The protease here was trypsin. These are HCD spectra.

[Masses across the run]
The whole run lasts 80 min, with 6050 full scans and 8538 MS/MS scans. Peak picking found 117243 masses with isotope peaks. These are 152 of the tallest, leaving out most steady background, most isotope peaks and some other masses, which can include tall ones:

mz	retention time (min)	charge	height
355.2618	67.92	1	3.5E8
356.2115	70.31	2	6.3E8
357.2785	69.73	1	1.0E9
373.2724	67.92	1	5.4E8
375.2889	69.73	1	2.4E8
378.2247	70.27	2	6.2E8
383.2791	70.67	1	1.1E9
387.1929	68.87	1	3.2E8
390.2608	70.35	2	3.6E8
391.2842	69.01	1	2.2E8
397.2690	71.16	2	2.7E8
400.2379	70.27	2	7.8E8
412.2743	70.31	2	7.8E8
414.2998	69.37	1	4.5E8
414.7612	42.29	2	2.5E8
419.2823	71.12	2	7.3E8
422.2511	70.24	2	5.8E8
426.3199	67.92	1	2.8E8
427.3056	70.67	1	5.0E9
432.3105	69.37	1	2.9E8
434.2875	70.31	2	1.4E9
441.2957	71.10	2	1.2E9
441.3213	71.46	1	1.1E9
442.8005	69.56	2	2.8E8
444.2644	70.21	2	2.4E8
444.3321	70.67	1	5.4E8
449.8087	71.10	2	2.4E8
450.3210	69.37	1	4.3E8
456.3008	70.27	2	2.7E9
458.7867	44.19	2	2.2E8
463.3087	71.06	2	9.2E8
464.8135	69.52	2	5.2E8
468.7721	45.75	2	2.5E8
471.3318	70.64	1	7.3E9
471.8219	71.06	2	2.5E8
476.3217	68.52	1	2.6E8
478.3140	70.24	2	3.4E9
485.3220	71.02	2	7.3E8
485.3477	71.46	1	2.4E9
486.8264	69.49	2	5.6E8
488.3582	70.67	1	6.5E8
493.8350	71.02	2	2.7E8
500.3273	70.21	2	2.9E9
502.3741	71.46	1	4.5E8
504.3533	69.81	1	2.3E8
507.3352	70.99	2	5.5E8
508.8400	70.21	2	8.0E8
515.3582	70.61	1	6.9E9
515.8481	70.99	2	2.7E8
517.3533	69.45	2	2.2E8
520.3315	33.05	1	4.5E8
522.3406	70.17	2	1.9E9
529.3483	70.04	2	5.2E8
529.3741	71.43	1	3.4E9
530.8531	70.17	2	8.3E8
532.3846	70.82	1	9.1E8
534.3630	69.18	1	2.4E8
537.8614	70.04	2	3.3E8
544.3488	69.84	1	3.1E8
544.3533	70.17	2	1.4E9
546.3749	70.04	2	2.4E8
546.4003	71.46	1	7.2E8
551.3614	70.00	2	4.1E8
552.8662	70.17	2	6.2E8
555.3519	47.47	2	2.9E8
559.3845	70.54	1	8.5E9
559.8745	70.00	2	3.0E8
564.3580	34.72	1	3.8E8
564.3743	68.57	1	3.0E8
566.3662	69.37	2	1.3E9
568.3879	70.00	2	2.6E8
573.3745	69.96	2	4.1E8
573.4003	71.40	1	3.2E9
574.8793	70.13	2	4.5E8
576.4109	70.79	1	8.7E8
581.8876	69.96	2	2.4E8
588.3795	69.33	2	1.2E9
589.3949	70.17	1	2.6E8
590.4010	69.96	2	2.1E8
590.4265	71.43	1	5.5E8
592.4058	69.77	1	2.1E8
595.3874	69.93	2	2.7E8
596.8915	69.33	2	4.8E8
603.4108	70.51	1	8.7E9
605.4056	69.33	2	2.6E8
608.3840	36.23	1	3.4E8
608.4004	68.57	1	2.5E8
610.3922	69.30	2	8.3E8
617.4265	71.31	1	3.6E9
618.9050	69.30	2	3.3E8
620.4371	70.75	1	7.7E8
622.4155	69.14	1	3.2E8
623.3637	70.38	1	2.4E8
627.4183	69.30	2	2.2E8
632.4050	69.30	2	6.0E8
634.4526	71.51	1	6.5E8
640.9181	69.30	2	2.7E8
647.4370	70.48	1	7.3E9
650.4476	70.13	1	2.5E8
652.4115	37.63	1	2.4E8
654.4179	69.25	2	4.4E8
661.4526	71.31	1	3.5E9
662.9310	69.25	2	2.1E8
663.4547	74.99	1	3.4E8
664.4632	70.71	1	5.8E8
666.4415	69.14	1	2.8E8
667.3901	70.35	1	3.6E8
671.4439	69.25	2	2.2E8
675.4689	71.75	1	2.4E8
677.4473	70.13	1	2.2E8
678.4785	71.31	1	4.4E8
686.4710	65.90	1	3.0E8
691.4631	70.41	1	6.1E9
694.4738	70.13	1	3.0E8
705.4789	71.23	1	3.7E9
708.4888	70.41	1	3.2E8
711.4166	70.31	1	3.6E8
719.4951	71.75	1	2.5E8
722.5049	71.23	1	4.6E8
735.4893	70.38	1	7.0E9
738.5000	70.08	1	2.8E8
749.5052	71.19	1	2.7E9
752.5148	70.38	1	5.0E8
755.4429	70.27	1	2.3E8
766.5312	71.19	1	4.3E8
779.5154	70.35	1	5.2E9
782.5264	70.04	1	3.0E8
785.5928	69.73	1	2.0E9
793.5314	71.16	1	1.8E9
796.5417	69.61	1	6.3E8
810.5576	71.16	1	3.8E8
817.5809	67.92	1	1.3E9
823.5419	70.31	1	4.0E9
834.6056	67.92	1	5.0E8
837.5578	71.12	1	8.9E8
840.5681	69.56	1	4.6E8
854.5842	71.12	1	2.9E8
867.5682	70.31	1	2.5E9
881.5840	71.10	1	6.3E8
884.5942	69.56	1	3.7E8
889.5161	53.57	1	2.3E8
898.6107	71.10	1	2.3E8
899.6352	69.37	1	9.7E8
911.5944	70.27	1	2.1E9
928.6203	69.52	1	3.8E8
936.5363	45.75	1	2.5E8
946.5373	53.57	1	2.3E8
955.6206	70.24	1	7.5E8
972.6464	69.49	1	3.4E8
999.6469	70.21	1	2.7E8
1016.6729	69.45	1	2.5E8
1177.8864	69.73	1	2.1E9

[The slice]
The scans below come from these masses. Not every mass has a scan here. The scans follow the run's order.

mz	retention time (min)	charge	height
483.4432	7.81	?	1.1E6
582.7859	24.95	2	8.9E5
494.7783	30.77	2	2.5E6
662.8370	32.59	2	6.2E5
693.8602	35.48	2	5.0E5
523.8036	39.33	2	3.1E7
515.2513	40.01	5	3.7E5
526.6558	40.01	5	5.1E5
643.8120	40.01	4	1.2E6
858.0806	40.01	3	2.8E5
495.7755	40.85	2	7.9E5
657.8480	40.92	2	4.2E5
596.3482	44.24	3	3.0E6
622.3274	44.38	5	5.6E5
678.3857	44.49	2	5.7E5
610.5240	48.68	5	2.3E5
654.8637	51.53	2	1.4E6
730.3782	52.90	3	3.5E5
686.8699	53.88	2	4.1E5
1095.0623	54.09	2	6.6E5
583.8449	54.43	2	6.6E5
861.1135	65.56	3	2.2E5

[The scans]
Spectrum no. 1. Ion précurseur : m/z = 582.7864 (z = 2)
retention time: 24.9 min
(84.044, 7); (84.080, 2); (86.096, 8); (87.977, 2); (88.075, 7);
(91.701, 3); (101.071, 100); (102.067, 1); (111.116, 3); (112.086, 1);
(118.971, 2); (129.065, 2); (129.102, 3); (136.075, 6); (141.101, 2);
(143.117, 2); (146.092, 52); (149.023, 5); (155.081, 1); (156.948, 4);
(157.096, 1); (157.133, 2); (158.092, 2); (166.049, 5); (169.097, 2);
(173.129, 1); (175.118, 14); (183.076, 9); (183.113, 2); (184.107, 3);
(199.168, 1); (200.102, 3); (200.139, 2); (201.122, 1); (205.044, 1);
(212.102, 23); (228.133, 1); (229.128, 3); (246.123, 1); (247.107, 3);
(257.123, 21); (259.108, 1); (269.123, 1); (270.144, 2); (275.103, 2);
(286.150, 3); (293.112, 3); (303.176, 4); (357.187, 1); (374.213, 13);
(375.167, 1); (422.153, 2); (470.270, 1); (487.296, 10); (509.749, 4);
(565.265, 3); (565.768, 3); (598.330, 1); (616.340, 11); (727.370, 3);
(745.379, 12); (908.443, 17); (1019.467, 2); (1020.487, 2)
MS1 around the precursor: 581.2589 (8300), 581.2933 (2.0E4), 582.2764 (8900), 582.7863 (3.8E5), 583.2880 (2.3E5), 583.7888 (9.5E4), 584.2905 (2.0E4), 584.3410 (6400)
Sequences that fit: {"(+57.02)-AQYEEIAQR": 0.90}
Marked peaks: 101.07 [a1] | 257.12 [b2] | 908.44 [y7] | 175.12 [y1] | 374.21 [y3] | 745.38 [y6] | 616.34 [y5] | 487.30 [y4] | 86.10 [Imm-L/I] | 84.04 [Imm-E-H2O] | 136.08 [Imm-Y] | 303.18 [y2] | 509.75 [y8-H2O 2+] | 229.13 [a2] | 286.15 [y2-NH3] | 200.10 [int. AQ] | 293.11 [int. YE] | 727.37 [y6-H2O] | 158.09 [y1-NH3] | 1019.47 [y8-NH3] | 129.07 [b1] | 422.15 [int. YEE] | 275.10 [int. YE-H2O] | 470.27 [y4-NH3] | 357.19 [y3-NH3] | 598.33 [y5-H2O] | 112.09 [Imm-R-NH3]

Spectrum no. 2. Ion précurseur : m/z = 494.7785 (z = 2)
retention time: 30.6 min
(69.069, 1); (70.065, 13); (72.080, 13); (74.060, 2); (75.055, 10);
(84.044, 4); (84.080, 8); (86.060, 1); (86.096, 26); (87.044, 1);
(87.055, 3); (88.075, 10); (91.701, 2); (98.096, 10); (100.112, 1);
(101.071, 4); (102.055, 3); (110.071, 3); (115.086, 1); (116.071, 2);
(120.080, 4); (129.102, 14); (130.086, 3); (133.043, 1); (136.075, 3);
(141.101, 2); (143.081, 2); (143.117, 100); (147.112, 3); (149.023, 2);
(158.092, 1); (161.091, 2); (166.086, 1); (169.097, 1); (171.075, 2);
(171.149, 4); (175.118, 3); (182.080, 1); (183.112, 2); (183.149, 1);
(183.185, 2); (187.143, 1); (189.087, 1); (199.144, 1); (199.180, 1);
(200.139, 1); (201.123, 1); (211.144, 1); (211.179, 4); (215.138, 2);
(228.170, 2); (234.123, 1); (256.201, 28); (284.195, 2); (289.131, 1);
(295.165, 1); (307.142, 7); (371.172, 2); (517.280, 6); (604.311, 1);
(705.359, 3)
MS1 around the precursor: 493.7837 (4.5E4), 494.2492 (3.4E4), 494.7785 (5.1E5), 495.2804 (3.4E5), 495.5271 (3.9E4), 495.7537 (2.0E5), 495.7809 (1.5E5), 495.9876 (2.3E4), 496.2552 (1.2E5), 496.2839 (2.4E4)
Sequences that fit: {"(+57.02)-ILTSPLC(+57.02)K": 0.70, "something unlisted": 0.30}
Marked peaks: 143.12 [a1] | 256.20 [a2] | 86.10 [Imm-L/I] | 129.10 [y1-H2O] | 70.07 [Imm-P] | 84.08 [Imm-K-NH3] | 307.14 [y2] | 517.28 [y4] | 705.36 [y6] | 130.09 [y1-NH3] | 147.11 [y1] | 284.20 [b2] | 371.17 [int. PLC(+57.02)] | 161.09 [int. TS-CO] | 74.06 [Imm-T] | 171.08 [int. TS-H2O] | 215.14 [int. LT] | 604.31 [y5] | 189.09 [int. TS] | 211.14 [int. PL] | 133.04 [Imm-C(cam)] | 183.15 [int. PL-CO] | 187.14 [int. LT-CO] | 289.13 [y2-H2O]

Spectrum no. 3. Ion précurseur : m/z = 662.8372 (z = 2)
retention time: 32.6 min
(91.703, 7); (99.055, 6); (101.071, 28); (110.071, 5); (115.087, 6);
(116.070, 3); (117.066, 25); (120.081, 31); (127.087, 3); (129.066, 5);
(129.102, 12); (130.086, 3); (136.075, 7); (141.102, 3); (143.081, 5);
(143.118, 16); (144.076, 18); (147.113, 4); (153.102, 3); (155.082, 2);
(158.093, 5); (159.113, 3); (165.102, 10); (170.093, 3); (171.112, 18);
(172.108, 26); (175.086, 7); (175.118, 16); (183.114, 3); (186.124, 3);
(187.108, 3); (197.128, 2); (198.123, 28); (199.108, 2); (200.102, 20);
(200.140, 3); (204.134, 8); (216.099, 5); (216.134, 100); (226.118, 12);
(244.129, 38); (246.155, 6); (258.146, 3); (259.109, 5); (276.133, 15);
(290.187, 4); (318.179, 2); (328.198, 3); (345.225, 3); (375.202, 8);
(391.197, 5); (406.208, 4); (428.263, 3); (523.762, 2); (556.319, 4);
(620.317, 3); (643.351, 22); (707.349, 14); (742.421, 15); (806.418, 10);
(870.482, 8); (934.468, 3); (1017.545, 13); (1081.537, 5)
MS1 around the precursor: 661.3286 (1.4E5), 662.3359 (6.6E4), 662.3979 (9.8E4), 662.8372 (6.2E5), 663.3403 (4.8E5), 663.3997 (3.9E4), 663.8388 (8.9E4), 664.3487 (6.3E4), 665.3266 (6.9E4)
Sequences that fit: {"(+57.02)-SVFQVSQM(+15.99)VAR": 0.70, "something unlisted": 0.30}
Marked peaks: 216.13 [a2] | 244.13 [b2] | 120.08 [Imm-F] | 101.07 [Imm-Q] | 117.07 [a1] | 643.35 [y6-CH4SO] | 171.11 [int. VA] | 143.12 [int. VA-CO] | 175.12 [y1] | 276.13 [int. FQ] | 742.42 [y7-CH4SO] | 707.35 [y6] | 1017.55 [y9-CH4SO] | 226.12 [b2-H2O] | 806.42 [y7] | 870.48 [y8-CH4SO] | 375.20 [int. VFQ] | 246.16 [y2] | 391.20 [b3] | 216.10 [int. SQ] | 1081.54 [y9] | 158.09 [y1-NH3] | 556.32 [y5-CH4SO] | 345.23 [y3] | 934.47 [y8] | 187.11 [int. VS] | 159.11 [int. VS-CO] | 328.20 [y3-NH3] | 428.26 [y4-CH4SO] | 620.32 [y5]

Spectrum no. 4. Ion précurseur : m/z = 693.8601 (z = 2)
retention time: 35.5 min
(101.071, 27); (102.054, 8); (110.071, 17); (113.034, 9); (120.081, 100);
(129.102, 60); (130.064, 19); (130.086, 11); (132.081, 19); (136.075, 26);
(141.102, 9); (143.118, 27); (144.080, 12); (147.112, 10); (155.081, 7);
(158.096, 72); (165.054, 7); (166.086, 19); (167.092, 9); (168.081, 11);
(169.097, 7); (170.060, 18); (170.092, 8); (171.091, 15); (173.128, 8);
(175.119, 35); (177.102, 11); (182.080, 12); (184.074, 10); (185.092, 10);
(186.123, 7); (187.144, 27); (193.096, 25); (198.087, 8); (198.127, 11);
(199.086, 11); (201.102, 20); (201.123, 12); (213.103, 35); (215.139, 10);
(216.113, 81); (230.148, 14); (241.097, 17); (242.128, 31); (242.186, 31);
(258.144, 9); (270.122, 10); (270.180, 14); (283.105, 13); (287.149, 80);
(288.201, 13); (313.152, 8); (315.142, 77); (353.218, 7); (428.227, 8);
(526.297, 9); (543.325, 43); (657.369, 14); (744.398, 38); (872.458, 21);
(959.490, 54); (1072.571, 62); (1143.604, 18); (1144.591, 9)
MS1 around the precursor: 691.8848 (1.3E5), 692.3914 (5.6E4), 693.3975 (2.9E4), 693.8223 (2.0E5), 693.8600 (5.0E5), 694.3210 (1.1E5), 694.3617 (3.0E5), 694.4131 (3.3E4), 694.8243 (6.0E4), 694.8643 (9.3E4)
Sequences that fit: {"(+57.02)-WALSQSNPSALR": 0.85, "something unlisted": 0.15}
Marked peaks: 216.11 [a1] | 287.15 [a2] | 315.14 [b2] | 1072.57 [y10] | 959.49 [y9] | 543.33 [y5] | 744.40 [y7] | 175.12 [y1] | 101.07 [Imm-Q] | 872.46 [y8] | 1143.60 [y11] | 657.37 [y6] | 288.20 [y2] | 526.30 [y5-NH3] | 428.23 [b3]

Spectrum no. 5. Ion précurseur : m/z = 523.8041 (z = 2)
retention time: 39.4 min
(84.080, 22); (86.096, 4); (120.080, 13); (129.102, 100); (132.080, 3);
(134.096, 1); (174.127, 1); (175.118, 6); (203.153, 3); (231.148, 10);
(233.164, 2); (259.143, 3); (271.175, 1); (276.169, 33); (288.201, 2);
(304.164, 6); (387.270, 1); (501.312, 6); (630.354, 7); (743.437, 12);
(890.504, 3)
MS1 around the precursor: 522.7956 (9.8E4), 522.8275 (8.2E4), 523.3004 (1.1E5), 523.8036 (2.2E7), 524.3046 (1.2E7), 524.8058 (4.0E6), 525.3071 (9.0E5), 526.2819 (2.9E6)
Sequences that fit: {"(+57.02)-VFLENVIR": 0.45, "(+57.02)-VFLENVLR": 0.45}
Marked peaks for the first candidate: 129.10 [a1] | 276.17 [a2] | 120.08 [Imm-F] | 743.44 [y6] | 630.35 [y5] | 304.16 [b2] | 175.12 [y1] | 501.31 [y4] | 86.10 [Imm-L/I] | 890.50 [y7] | 288.20 [y2] | 271.18 [y2-NH3] | 387.27 [y3]

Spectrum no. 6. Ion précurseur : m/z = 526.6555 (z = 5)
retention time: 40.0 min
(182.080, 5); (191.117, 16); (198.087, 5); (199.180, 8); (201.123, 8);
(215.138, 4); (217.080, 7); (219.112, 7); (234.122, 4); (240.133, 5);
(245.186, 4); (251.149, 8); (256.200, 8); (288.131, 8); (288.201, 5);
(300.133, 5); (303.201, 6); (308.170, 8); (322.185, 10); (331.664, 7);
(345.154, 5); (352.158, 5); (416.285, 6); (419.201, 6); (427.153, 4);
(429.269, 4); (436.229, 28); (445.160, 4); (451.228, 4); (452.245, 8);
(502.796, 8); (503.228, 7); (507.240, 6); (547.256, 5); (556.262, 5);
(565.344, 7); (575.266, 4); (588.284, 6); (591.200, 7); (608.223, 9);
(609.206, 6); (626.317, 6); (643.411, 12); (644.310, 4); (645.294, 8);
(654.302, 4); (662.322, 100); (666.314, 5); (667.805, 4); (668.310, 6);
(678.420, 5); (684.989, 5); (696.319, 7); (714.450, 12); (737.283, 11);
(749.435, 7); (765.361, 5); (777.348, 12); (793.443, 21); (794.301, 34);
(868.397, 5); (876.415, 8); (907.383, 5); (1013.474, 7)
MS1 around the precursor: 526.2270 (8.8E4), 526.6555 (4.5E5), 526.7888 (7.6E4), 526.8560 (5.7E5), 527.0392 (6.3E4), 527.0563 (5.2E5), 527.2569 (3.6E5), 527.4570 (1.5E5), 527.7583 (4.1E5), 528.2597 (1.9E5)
Sequences that fit: {"(+57.02)-GTFASLSELHC(+57.02)DKLHVDPENFR": 0.40, "something unlisted": 0.60}
Marked peaks: 662.32 [y5] | 436.23 [y3] | 777.35 [y6] | 322.19 [y2] | 645.29 [y5-NH3] | 876.42 [y7] | 331.66 [y5 2+] | 1013.47 [y8] | 419.20 [y3-NH3] | 507.24 [y8 2+] | 547.26 [y4-H2O] | 765.36 [y12 2+] | 556.26 [y13 3+] | 198.09 [b2-H2O] | 345.15 [b3-H2O] | 352.16 [int. HVD] | 644.31 [y5-H2O]

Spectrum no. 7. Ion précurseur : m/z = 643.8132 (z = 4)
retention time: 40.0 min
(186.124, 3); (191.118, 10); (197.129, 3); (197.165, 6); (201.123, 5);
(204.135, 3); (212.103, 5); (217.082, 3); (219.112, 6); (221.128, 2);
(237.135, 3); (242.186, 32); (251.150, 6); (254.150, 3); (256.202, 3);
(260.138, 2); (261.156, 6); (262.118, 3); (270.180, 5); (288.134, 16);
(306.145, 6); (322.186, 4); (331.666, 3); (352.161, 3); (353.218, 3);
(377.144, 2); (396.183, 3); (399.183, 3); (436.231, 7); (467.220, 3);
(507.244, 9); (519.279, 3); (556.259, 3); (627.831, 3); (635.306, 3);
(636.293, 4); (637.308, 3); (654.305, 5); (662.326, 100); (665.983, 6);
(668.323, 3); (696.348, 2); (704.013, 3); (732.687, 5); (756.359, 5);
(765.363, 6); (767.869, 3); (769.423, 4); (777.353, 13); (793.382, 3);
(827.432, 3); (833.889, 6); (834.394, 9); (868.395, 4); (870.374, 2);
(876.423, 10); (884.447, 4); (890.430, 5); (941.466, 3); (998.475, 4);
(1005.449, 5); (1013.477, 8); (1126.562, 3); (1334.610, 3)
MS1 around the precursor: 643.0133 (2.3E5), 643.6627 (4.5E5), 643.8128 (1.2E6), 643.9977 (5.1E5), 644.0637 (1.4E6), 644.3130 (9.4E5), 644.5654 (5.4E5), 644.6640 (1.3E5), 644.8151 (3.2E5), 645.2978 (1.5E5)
Sequences that fit: {"GTFASLSELHC(+57.02)DKLHVDPENFR": 0.99}
Marked peaks: 662.33 [y5] | 242.19 [int. KL] | 288.13 [b3-H2O] | 777.35 [y6] | 191.12 [int. FA-CO] | 876.42 [y7] | 834.39 [y13 2+ iso1] | 507.24 [y8 2+] | 1013.48 [y8] | 436.23 [y3] | 833.89 [y13 2+] | 219.11 [int. FA] | 251.15 [int. LH] | 665.98 [y16 3+] | 765.36 [y12 2+] | 306.15 [b3] | 201.12 [int. SL] | 890.43 [y14 2+] | 756.36 [y19 3+] | 732.69 [y18 3+] | 322.19 [y2] | 998.48 [y16 2+] | 793.38 [b8] | 556.26 [y13 3+] | 627.83 [y10 2+] | 262.12 [int. NF] | 217.08 [int. SE] | 237.14 [int. HV] | 331.67 [y5 2+] | 1126.56 [y9] | 352.16 [int. HVD]

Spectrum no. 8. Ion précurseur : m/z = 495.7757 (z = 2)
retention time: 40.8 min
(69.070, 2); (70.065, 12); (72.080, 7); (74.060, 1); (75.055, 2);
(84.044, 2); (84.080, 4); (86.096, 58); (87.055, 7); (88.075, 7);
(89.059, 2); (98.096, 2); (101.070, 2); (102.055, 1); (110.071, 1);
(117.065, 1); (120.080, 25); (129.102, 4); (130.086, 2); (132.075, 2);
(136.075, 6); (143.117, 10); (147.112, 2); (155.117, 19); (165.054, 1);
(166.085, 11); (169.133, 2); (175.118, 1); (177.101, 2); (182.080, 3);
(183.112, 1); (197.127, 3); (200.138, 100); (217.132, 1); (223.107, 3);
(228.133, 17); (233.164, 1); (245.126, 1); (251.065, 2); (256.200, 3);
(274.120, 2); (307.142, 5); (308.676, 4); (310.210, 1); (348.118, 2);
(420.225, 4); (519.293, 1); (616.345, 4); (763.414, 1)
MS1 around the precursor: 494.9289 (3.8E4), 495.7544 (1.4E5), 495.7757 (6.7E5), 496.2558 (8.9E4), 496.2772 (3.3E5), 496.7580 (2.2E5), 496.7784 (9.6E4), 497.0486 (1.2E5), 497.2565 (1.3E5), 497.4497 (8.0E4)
Sequences that fit: {"(+57.02)-GIFPVLC(+57.02)K": 0.70, "something unlisted": 0.30}
Marked peaks: 200.14 [a2] | 86.10 [Imm-L/I] | 120.08 [Imm-F] | 228.13 [b2] | 70.07 [Imm-P] | 72.08 [Imm-V] | 87.06 [a1] | 307.14 [y2] | 129.10 [y1-H2O] | 84.08 [Imm-K-NH3] | 420.23 [y3] | 616.35 [y5] | 308.68 [y5 2+] | 197.13 [int. PV] | 169.13 [int. PV-CO] | 147.11 [y1] | 130.09 [y1-NH3] | 274.12 [int. LC(+57.02)] | 519.29 [y4] | 310.21 [int. PVL] | 763.41 [y6] | 217.13 [int. FP-CO] | 245.13 [int. FP]

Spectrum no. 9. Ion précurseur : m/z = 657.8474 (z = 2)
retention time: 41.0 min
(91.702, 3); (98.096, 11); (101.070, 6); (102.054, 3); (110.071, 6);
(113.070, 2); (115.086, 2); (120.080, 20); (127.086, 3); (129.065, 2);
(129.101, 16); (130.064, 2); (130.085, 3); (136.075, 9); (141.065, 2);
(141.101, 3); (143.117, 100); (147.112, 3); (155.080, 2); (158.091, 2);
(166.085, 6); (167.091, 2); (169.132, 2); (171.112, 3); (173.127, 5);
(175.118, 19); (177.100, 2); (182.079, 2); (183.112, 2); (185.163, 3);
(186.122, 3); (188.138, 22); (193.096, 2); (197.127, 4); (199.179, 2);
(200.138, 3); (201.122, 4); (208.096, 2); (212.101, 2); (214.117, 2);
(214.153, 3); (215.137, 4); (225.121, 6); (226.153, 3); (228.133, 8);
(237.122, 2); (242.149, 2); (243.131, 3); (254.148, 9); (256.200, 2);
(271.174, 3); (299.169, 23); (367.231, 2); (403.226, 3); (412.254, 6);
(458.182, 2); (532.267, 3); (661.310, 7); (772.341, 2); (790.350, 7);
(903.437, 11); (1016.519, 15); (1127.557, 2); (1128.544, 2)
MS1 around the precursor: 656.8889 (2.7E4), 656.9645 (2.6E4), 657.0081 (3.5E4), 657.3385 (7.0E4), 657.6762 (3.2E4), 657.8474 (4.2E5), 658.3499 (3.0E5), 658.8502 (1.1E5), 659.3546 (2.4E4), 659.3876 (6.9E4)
Sequences that fit: {"(+57.02)-IQLLEEELDR": 0.90}
Marked peaks: 143.12 [a1] | 299.17 [b2] | 175.12 [y1] | 1016.52 [y8] | 903.44 [y7] | 790.35 [y6] | 661.31 [y5] | 225.12 [int. LE-H2O] | 101.07 [Imm-Q] | 412.25 [b3] | 215.14 [int. LE-CO] | 532.27 [y4] | 403.23 [y3] | 214.15 [int. QL-CO] | 271.17 [a2] | 243.13 [int. LE] | 102.05 [Imm-E] | 171.11 [b1] | 158.09 [y1-NH3] | 772.34 [y6-H2O] | 242.15 [int. QL] | 1127.56 [y9-NH3]

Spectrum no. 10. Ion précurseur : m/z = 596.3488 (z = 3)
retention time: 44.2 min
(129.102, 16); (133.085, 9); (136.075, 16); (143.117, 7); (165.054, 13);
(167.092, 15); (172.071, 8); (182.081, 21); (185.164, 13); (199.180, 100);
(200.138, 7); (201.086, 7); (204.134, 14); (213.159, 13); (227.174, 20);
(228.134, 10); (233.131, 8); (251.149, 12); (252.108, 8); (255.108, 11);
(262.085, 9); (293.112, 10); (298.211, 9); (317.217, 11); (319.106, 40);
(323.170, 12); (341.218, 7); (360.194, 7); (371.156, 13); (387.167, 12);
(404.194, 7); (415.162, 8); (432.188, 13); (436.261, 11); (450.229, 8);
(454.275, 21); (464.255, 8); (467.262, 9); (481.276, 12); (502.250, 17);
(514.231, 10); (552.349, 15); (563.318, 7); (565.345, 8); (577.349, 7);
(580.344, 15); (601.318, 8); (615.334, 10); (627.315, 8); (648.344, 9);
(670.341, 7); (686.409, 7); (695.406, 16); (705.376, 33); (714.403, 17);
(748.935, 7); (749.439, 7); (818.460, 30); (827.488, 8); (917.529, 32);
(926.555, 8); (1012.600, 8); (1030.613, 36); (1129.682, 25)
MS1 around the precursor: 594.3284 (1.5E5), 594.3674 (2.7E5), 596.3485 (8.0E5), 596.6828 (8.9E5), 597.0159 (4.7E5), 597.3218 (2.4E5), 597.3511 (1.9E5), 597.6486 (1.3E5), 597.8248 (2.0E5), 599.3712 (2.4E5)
Sequences that fit: {"LLGNM(+15.99)IVIVLGH(+57.02)HLGK": 0.70, "something unlisted": 0.30}
Marked peaks: 199.18 [a2] | 319.11 [int. GNM(+15.99)] | 1030.61 [y9] | 705.38 [y6] | 917.53 [y8] | 818.46 [y7] | 1129.68 [y10] | 454.28 [y4] | 227.17 [b2] | 502.25 [int. LGH(+57.02)H] | 129.10 [y1-H2O] | 695.41 [y12 2+] | 204.13 [y2] | 432.19 [int. LGNM(+15.99)] | 481.28 [b5-CH4SO] | 317.22 [y3] | 565.35 [y10 2+] | 360.19 [int. M(+15.99)IV]

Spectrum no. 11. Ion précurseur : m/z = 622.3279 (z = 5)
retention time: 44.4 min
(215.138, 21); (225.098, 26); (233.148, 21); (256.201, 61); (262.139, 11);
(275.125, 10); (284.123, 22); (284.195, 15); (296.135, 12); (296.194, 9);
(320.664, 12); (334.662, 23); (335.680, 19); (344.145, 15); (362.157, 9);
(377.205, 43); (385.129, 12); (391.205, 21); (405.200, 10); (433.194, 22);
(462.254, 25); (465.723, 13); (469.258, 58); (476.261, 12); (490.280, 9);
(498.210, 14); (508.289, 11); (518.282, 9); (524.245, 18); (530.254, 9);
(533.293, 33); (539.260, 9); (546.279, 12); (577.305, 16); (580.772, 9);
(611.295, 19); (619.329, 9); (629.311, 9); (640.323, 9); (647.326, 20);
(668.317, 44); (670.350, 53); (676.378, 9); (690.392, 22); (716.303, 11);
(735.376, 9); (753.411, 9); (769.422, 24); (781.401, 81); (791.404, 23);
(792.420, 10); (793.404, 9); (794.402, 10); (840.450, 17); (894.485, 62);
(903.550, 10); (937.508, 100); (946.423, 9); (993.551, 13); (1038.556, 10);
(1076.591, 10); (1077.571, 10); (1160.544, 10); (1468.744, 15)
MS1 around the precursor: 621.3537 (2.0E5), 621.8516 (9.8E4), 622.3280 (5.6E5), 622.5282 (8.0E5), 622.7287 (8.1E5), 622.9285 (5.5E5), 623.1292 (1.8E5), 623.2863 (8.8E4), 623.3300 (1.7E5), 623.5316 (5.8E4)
Sequences that fit: {"(+57.02)-LLSHC(+57.02)LLVTLASHHPADFTPAVHASLDK": 0.75, "something unlisted": 0.25}
Marked peaks: 937.51 [y9] | 781.40 [b6] | 894.49 [b7] | 256.20 [a2] | 469.26 [y9 2+] | 670.35 [y6] | 668.32 [b5] | 533.29 [y5] | 225.10 [int. SH] | 462.25 [y4] | 769.42 [y7] | 334.66 [b5 2+] | 284.12 [int. PAD] | 433.19 [int. ASHH] | 391.21 [b6 2+] | 215.14 [int. TL] | 335.68 [y6 2+] | 840.45 [y8] | 344.15 [int. SHH-H2O] | 284.20 [b2] | 1468.74 [y14] | 498.21 [int. LSHC(+57.02)] | 993.55 [b8] | 476.26 [int. PAVHA] | 385.13 [int. SHC(+57.02)] | 296.14 [int. ASH] | 508.29 [b4] | 262.14 [y2] | 794.40 [y15-H2O 2+] | 1038.56 [y10] | 275.13 [int. HH] | 1076.59 [b9-H2O] | 362.16 [int. SHH] | 753.41 [a6] | 490.28 [b4-H2O] | 640.32 [a5]

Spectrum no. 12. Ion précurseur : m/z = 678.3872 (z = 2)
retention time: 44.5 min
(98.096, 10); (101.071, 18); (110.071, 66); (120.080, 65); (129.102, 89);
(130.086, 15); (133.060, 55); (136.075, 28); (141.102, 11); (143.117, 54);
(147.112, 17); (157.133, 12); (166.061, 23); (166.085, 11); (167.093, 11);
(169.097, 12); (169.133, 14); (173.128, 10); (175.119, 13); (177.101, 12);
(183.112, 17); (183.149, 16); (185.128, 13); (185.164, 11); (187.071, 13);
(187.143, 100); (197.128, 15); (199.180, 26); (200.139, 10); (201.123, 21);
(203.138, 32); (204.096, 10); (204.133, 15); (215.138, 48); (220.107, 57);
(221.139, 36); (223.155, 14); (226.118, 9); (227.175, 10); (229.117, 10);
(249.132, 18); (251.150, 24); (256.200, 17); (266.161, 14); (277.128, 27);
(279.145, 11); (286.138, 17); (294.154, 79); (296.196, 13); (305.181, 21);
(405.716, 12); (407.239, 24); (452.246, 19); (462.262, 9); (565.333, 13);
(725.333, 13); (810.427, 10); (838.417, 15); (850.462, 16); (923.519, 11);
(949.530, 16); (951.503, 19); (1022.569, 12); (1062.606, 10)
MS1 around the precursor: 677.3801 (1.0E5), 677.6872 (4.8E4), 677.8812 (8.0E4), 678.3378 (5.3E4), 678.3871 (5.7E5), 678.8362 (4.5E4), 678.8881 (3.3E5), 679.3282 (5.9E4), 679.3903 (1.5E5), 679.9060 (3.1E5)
Sequences that fit: {"(+57.02)-VHLVGIDIFTGK": 0.50, "VH(+57.02)LVGIDIFTGK": 0.20, "something unlisted": 0.30}
Marked peaks for the first candidate: 129.10 [a1] | 294.15 [b2] | 110.07 [Imm-H] | 120.08 [Imm-F] | 407.24 [b3] | 305.18 [y3] | 452.25 [y4] | 147.11 [y1] | 286.14 [int. GID] | 850.46 [y8] | 949.53 [y9] | 130.09 [y1-NH3] | 204.13 [y2] | 266.16 [a2] | 565.33 [y5] | 1062.61 [y10]

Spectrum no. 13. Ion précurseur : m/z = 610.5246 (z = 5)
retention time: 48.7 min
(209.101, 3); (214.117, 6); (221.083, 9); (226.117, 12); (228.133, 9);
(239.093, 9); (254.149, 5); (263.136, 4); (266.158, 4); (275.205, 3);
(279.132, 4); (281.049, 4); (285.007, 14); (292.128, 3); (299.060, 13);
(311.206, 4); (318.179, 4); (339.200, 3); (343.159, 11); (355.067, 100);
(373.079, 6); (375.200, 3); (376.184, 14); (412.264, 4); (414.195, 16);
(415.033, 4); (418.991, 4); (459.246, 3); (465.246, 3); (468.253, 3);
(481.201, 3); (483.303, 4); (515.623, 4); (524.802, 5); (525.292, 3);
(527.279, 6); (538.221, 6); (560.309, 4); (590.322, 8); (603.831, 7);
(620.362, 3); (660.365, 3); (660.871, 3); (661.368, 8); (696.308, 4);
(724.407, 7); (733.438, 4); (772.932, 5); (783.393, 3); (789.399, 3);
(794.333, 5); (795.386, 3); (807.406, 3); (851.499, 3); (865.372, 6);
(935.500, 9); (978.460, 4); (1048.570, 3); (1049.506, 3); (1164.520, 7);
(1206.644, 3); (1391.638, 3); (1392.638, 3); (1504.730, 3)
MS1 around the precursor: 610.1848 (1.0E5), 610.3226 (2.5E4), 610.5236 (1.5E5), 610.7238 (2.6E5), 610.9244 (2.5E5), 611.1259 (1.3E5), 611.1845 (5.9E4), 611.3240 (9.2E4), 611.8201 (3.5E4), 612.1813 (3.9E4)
Sequences that fit: unassigned

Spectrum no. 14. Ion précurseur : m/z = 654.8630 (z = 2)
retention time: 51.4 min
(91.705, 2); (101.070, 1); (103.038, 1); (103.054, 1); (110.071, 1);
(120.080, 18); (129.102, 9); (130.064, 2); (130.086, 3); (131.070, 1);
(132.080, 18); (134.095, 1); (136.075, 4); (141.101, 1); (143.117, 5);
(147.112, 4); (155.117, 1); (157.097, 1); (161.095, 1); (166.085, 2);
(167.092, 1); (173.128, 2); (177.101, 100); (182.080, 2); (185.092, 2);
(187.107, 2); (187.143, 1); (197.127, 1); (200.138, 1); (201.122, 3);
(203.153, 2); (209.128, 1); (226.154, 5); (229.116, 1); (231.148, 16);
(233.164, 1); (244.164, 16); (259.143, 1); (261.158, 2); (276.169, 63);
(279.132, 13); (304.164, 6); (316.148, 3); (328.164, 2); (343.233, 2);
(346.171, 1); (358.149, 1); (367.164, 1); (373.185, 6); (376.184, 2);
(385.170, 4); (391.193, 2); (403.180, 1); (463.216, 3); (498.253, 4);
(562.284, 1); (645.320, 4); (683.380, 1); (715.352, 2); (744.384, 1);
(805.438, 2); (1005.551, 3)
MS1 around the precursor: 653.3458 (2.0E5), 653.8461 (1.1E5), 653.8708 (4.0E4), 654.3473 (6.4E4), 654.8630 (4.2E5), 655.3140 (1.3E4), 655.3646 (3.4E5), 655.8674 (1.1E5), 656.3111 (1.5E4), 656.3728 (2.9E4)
Sequences that fit: {"(+57.02)-FVSISDLFVPK": 0.75, "something unlisted": 0.25}
Marked peaks: 177.10 [a1] | 276.17 [a2] | 120.08 [Imm-F] | 244.16 [y2] | 129.10 [y1-H2O] | 373.19 [b3-H2O] | 304.16 [b2] | 226.15 [y2-H2O] | 147.11 [y1] | 316.15 [int. ISD] | 130.09 [y1-NH3] | 201.12 [int. SI] | 1005.55 [y9] | 463.22 [int. SDLF] | 343.23 [y3] | 173.13 [int. SI-CO] | 391.19 [b3] | 187.11 [int. VS] | 376.18 [int. DLF] | 805.44 [y7] | 261.16 [int. LF] | 229.12 [int. DL] | 197.13 [int. VP] | 233.16 [int. LF-CO] | 403.18 [int. SISD]

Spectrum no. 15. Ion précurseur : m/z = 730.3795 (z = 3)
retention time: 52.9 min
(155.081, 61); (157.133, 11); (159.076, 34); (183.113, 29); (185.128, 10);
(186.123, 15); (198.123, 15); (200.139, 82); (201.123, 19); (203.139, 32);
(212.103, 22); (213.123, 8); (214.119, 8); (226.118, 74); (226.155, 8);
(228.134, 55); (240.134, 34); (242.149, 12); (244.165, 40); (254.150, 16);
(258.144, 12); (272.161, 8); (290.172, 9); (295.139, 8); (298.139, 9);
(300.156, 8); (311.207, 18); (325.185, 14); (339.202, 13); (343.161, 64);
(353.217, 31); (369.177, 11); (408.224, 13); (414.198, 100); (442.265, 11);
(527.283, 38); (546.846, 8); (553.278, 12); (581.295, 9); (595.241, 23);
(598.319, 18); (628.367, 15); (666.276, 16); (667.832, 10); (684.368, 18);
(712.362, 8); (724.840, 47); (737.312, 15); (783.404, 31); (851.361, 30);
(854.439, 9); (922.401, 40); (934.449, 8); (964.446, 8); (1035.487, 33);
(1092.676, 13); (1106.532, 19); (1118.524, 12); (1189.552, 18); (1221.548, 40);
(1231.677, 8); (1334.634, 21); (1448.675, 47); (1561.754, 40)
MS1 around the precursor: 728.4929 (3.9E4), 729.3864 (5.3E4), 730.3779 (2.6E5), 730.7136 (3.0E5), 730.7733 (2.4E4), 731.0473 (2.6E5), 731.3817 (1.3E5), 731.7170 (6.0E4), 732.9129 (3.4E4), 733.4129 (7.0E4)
Sequences that fit: {"ALSAVSVLTSALEELEE(+57.02)SQR": 0.10, "ALSAVSVLTSALEELE(+57.02)ESQR": 0.10, "ALSAVSVLTSALEE(+57.02)LEESQR": 0.10, "ALSAVSVLTSALE(+57.02)ELEESQR": 0.10, "something unlisted": 0.60}
Marked peaks for the first candidate: 1448.68 [y12] | 724.84 [y12 2+] | 244.17 [a3] | 1561.75 [y13] | 1189.55 [y9] | 254.15 [b3-H2O] | 628.37 [b7] | 325.19 [b4-H2O] | 442.27 [b5] | 157.13 [a2] | 185.13 [b2] | 272.16 [b3]

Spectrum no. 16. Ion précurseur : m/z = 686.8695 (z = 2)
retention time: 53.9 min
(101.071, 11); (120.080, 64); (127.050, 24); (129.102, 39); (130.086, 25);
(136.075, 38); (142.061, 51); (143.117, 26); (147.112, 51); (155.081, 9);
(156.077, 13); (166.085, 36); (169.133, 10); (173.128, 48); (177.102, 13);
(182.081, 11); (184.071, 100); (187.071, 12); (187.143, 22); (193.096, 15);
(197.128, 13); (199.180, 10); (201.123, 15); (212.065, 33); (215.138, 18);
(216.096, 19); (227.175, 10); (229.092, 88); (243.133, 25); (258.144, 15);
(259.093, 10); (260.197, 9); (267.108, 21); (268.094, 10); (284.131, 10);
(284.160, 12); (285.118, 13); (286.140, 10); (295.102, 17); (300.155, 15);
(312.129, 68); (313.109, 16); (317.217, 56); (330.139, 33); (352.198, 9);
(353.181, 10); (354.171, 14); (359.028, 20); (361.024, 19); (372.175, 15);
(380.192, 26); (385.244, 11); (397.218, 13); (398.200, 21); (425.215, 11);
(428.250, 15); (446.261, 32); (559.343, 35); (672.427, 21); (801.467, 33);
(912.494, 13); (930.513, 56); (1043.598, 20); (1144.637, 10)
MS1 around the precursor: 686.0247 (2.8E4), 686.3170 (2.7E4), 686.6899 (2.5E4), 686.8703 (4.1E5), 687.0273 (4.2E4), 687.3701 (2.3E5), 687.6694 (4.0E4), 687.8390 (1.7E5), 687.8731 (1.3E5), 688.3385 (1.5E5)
Sequences that fit: {"(+57.02)-GNTLEEILEGLK": 0.60, "something unlisted": 0.40}
Marked peaks: 229.09 [b2] | 312.13 [b3-H2O] | 317.22 [y3] | 930.51 [y8] | 147.11 [y1] | 129.10 [y1-H2O] | 559.34 [y5] | 212.07 [b2-NH3] | 330.14 [b3] | 801.47 [y7] | 446.26 [y4] | 130.09 [y1-NH3] | 672.43 [y6] | 1043.60 [y9] | 313.11 [b3-NH3] | 300.16 [int. LEG] | 428.25 [y4-H2O] | 372.18 [int. LEE] | 912.49 [y8-H2O] | 425.22 [b4-H2O] | 1144.64 [y10] | 260.20 [y2]

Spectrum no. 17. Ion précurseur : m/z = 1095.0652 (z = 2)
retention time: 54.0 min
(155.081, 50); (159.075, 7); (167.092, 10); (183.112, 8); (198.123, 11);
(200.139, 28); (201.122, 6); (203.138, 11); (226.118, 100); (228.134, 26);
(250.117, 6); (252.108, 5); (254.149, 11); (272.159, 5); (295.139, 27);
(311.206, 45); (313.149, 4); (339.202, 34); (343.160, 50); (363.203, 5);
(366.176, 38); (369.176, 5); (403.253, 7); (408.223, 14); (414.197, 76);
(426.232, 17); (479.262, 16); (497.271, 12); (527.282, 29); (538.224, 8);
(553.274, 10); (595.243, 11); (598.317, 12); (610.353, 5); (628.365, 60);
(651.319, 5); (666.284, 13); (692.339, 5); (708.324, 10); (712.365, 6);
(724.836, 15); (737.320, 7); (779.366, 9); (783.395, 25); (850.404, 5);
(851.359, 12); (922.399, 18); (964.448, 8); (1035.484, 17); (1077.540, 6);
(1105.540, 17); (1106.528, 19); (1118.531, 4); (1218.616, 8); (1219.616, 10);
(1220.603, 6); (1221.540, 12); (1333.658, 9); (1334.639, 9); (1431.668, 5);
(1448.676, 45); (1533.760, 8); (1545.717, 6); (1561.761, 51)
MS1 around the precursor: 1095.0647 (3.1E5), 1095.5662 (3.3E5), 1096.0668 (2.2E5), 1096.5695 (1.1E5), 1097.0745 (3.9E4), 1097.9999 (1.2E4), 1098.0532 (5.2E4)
Sequences that fit: unidentified

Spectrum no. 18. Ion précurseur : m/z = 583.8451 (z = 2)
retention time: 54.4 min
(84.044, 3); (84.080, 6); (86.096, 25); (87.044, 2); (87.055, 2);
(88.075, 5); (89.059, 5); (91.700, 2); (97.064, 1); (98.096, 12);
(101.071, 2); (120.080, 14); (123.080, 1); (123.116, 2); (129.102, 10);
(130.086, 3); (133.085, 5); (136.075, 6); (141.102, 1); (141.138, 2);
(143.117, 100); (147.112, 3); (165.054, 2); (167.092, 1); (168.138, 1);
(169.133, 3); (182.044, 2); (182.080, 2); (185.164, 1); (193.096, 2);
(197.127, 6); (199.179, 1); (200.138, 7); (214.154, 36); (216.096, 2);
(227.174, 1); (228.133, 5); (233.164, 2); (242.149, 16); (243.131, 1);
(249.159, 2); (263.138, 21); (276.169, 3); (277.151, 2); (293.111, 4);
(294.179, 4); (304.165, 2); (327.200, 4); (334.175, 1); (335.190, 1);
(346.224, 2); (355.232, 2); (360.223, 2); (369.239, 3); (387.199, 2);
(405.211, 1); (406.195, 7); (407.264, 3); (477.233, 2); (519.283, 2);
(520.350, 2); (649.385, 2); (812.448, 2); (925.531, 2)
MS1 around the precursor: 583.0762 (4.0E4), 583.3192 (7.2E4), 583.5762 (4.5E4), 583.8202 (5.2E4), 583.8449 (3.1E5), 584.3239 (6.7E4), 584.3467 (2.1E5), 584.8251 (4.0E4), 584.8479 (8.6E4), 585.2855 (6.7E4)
Sequences that fit: {"(+57.02)-IAIYELLFK": 0.70, "something unlisted": 0.30}
Marked peaks: 143.12 [a1] | 214.15 [a2] | 86.10 [Imm-L/I] | 242.15 [b2] | 120.08 [Imm-F] | 129.10 [y1-H2O] | 406.20 [int. IYE] | 84.08 [Imm-K-NH3] | 136.08 [Imm-Y] | 294.18 [y2] | 293.11 [int. YE] | 130.09 [y1-NH3] | 147.11 [y1] | 276.17 [y2-H2O] | 84.04 [Imm-E-H2O] | 407.26 [y3] | 812.45 [y6] | 277.15 [y2-NH3] | 520.35 [y4] | 925.53 [y7] | 355.23 [b3] | 477.23 [int. AIYE] | 649.39 [y5] | 243.13 [int. EL] | 227.17 [int. LL] | 199.18 [int. LL-CO]

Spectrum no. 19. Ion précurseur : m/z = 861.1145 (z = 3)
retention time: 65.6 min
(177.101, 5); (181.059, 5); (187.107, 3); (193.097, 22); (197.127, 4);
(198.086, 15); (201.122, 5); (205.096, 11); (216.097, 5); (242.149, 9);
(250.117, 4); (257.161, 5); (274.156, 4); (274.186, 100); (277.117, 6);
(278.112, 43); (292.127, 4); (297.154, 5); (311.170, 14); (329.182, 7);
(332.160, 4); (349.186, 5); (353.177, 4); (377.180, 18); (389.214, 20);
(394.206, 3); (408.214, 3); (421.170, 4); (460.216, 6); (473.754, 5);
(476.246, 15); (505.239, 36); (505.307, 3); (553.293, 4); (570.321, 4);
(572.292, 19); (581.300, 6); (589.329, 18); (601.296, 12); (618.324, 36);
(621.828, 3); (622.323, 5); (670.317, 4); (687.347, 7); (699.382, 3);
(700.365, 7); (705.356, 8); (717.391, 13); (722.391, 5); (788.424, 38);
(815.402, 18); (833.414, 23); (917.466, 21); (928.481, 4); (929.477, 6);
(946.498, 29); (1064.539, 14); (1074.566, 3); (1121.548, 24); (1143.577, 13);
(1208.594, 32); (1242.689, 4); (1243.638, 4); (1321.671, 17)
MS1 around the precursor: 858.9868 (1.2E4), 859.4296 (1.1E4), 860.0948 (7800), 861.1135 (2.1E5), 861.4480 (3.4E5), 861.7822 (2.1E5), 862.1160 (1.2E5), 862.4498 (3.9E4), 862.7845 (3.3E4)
Sequences that fit: {"(+57.02)-YGVQLSQIQSVISGFEAQLSDVR": 0.75, "something unlisted": 0.25}
Marked peaks: 274.19 [y2] | 278.11 [b2] | 788.42 [y7] | 505.24 [b4] | 618.32 [b5] | 1208.59 [y11] | 946.50 [b8] | 1121.55 [y10] | 833.41 [b7] | 193.10 [a1] | 917.47 [y8] | 389.21 [y3] | 377.18 [b3] | 589.33 [y5] | 815.40 [b7-H2O] | 1321.67 [y12] | 476.25 [y4] | 198.09 [int. SQ-H2O] | 311.17 [int. QLS-H2O] | 1064.54 [y9] | 717.39 [y6] | 1143.58 [b10-H2O] | 601.30 [b5-NH3] | 205.10 [int. GF] | 242.15 [int. QL] | 705.36 [b6] | 329.18 [int. QLS] | 687.35 [b6-H2O] | 700.37 [y6-NH3] | 929.48 [b8-NH3] | 277.12 [int. FE] | 216.10 [int. SQ] | 349.19 [a3] | 201.12 [int. LS] | 257.16 [y2-NH3] | 177.10 [int. GF-CO] | 928.48 [b8-H2O] | 421.17 [int. SGFE] | 292.13 [int. SGF] | 250.12 [a2] | 1243.64 [b11-NH3] | 187.11 [int. SV] | 1074.57 [b9] | 699.38 [y6-H2O]

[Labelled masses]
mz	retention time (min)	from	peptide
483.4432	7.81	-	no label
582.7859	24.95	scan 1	(+57.02)-AQYEEIAQR
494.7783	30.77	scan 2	(+57.02)-ILTSPLC(+57.02)K (uncertain)
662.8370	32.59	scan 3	(+57.02)-SVFQVSQM(+15.99)VAR (uncertain)
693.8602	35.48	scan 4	(+57.02)-WALSQSNPSALR
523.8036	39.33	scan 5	(+57.02)-VFLENVIR (I or L uncertain)
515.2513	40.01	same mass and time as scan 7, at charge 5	GTFASLSELHC(+57.02)DKLHVDPENFR
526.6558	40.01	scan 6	(+57.02)-GTFASLSELHC(+57.02)DKLHVDPENFR (only a guess)
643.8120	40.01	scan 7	GTFASLSELHC(+57.02)DKLHVDPENFR
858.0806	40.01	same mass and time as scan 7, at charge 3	GTFASLSELHC(+57.02)DKLHVDPENFR
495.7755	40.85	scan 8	(+57.02)-GIFPVLC(+57.02)K (uncertain)
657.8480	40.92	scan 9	(+57.02)-IQLLEEELDR
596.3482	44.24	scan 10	LLGNM(+15.99)IVIVLGH(+57.02)HLGK (uncertain)
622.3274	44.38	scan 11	(+57.02)-LLSHC(+57.02)LLVTLASHHPADFTPAVHASLDK (uncertain)
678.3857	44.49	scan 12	(+57.02)-VHLVGIDIFTGK (uncertain)
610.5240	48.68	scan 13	no label
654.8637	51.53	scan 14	(+57.02)-FVSISDLFVPK (uncertain)
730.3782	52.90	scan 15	ALSAVSVLTSALEELEE(+57.02)SQR (only a guess)
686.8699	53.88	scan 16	(+57.02)-GNTLEEILEGLK (uncertain)
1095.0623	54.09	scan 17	no label
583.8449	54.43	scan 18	(+57.02)-IAIYELLFK (uncertain)
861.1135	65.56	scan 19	(+57.02)-YGVQLSQIQSVISGFEAQLSDVR (uncertain)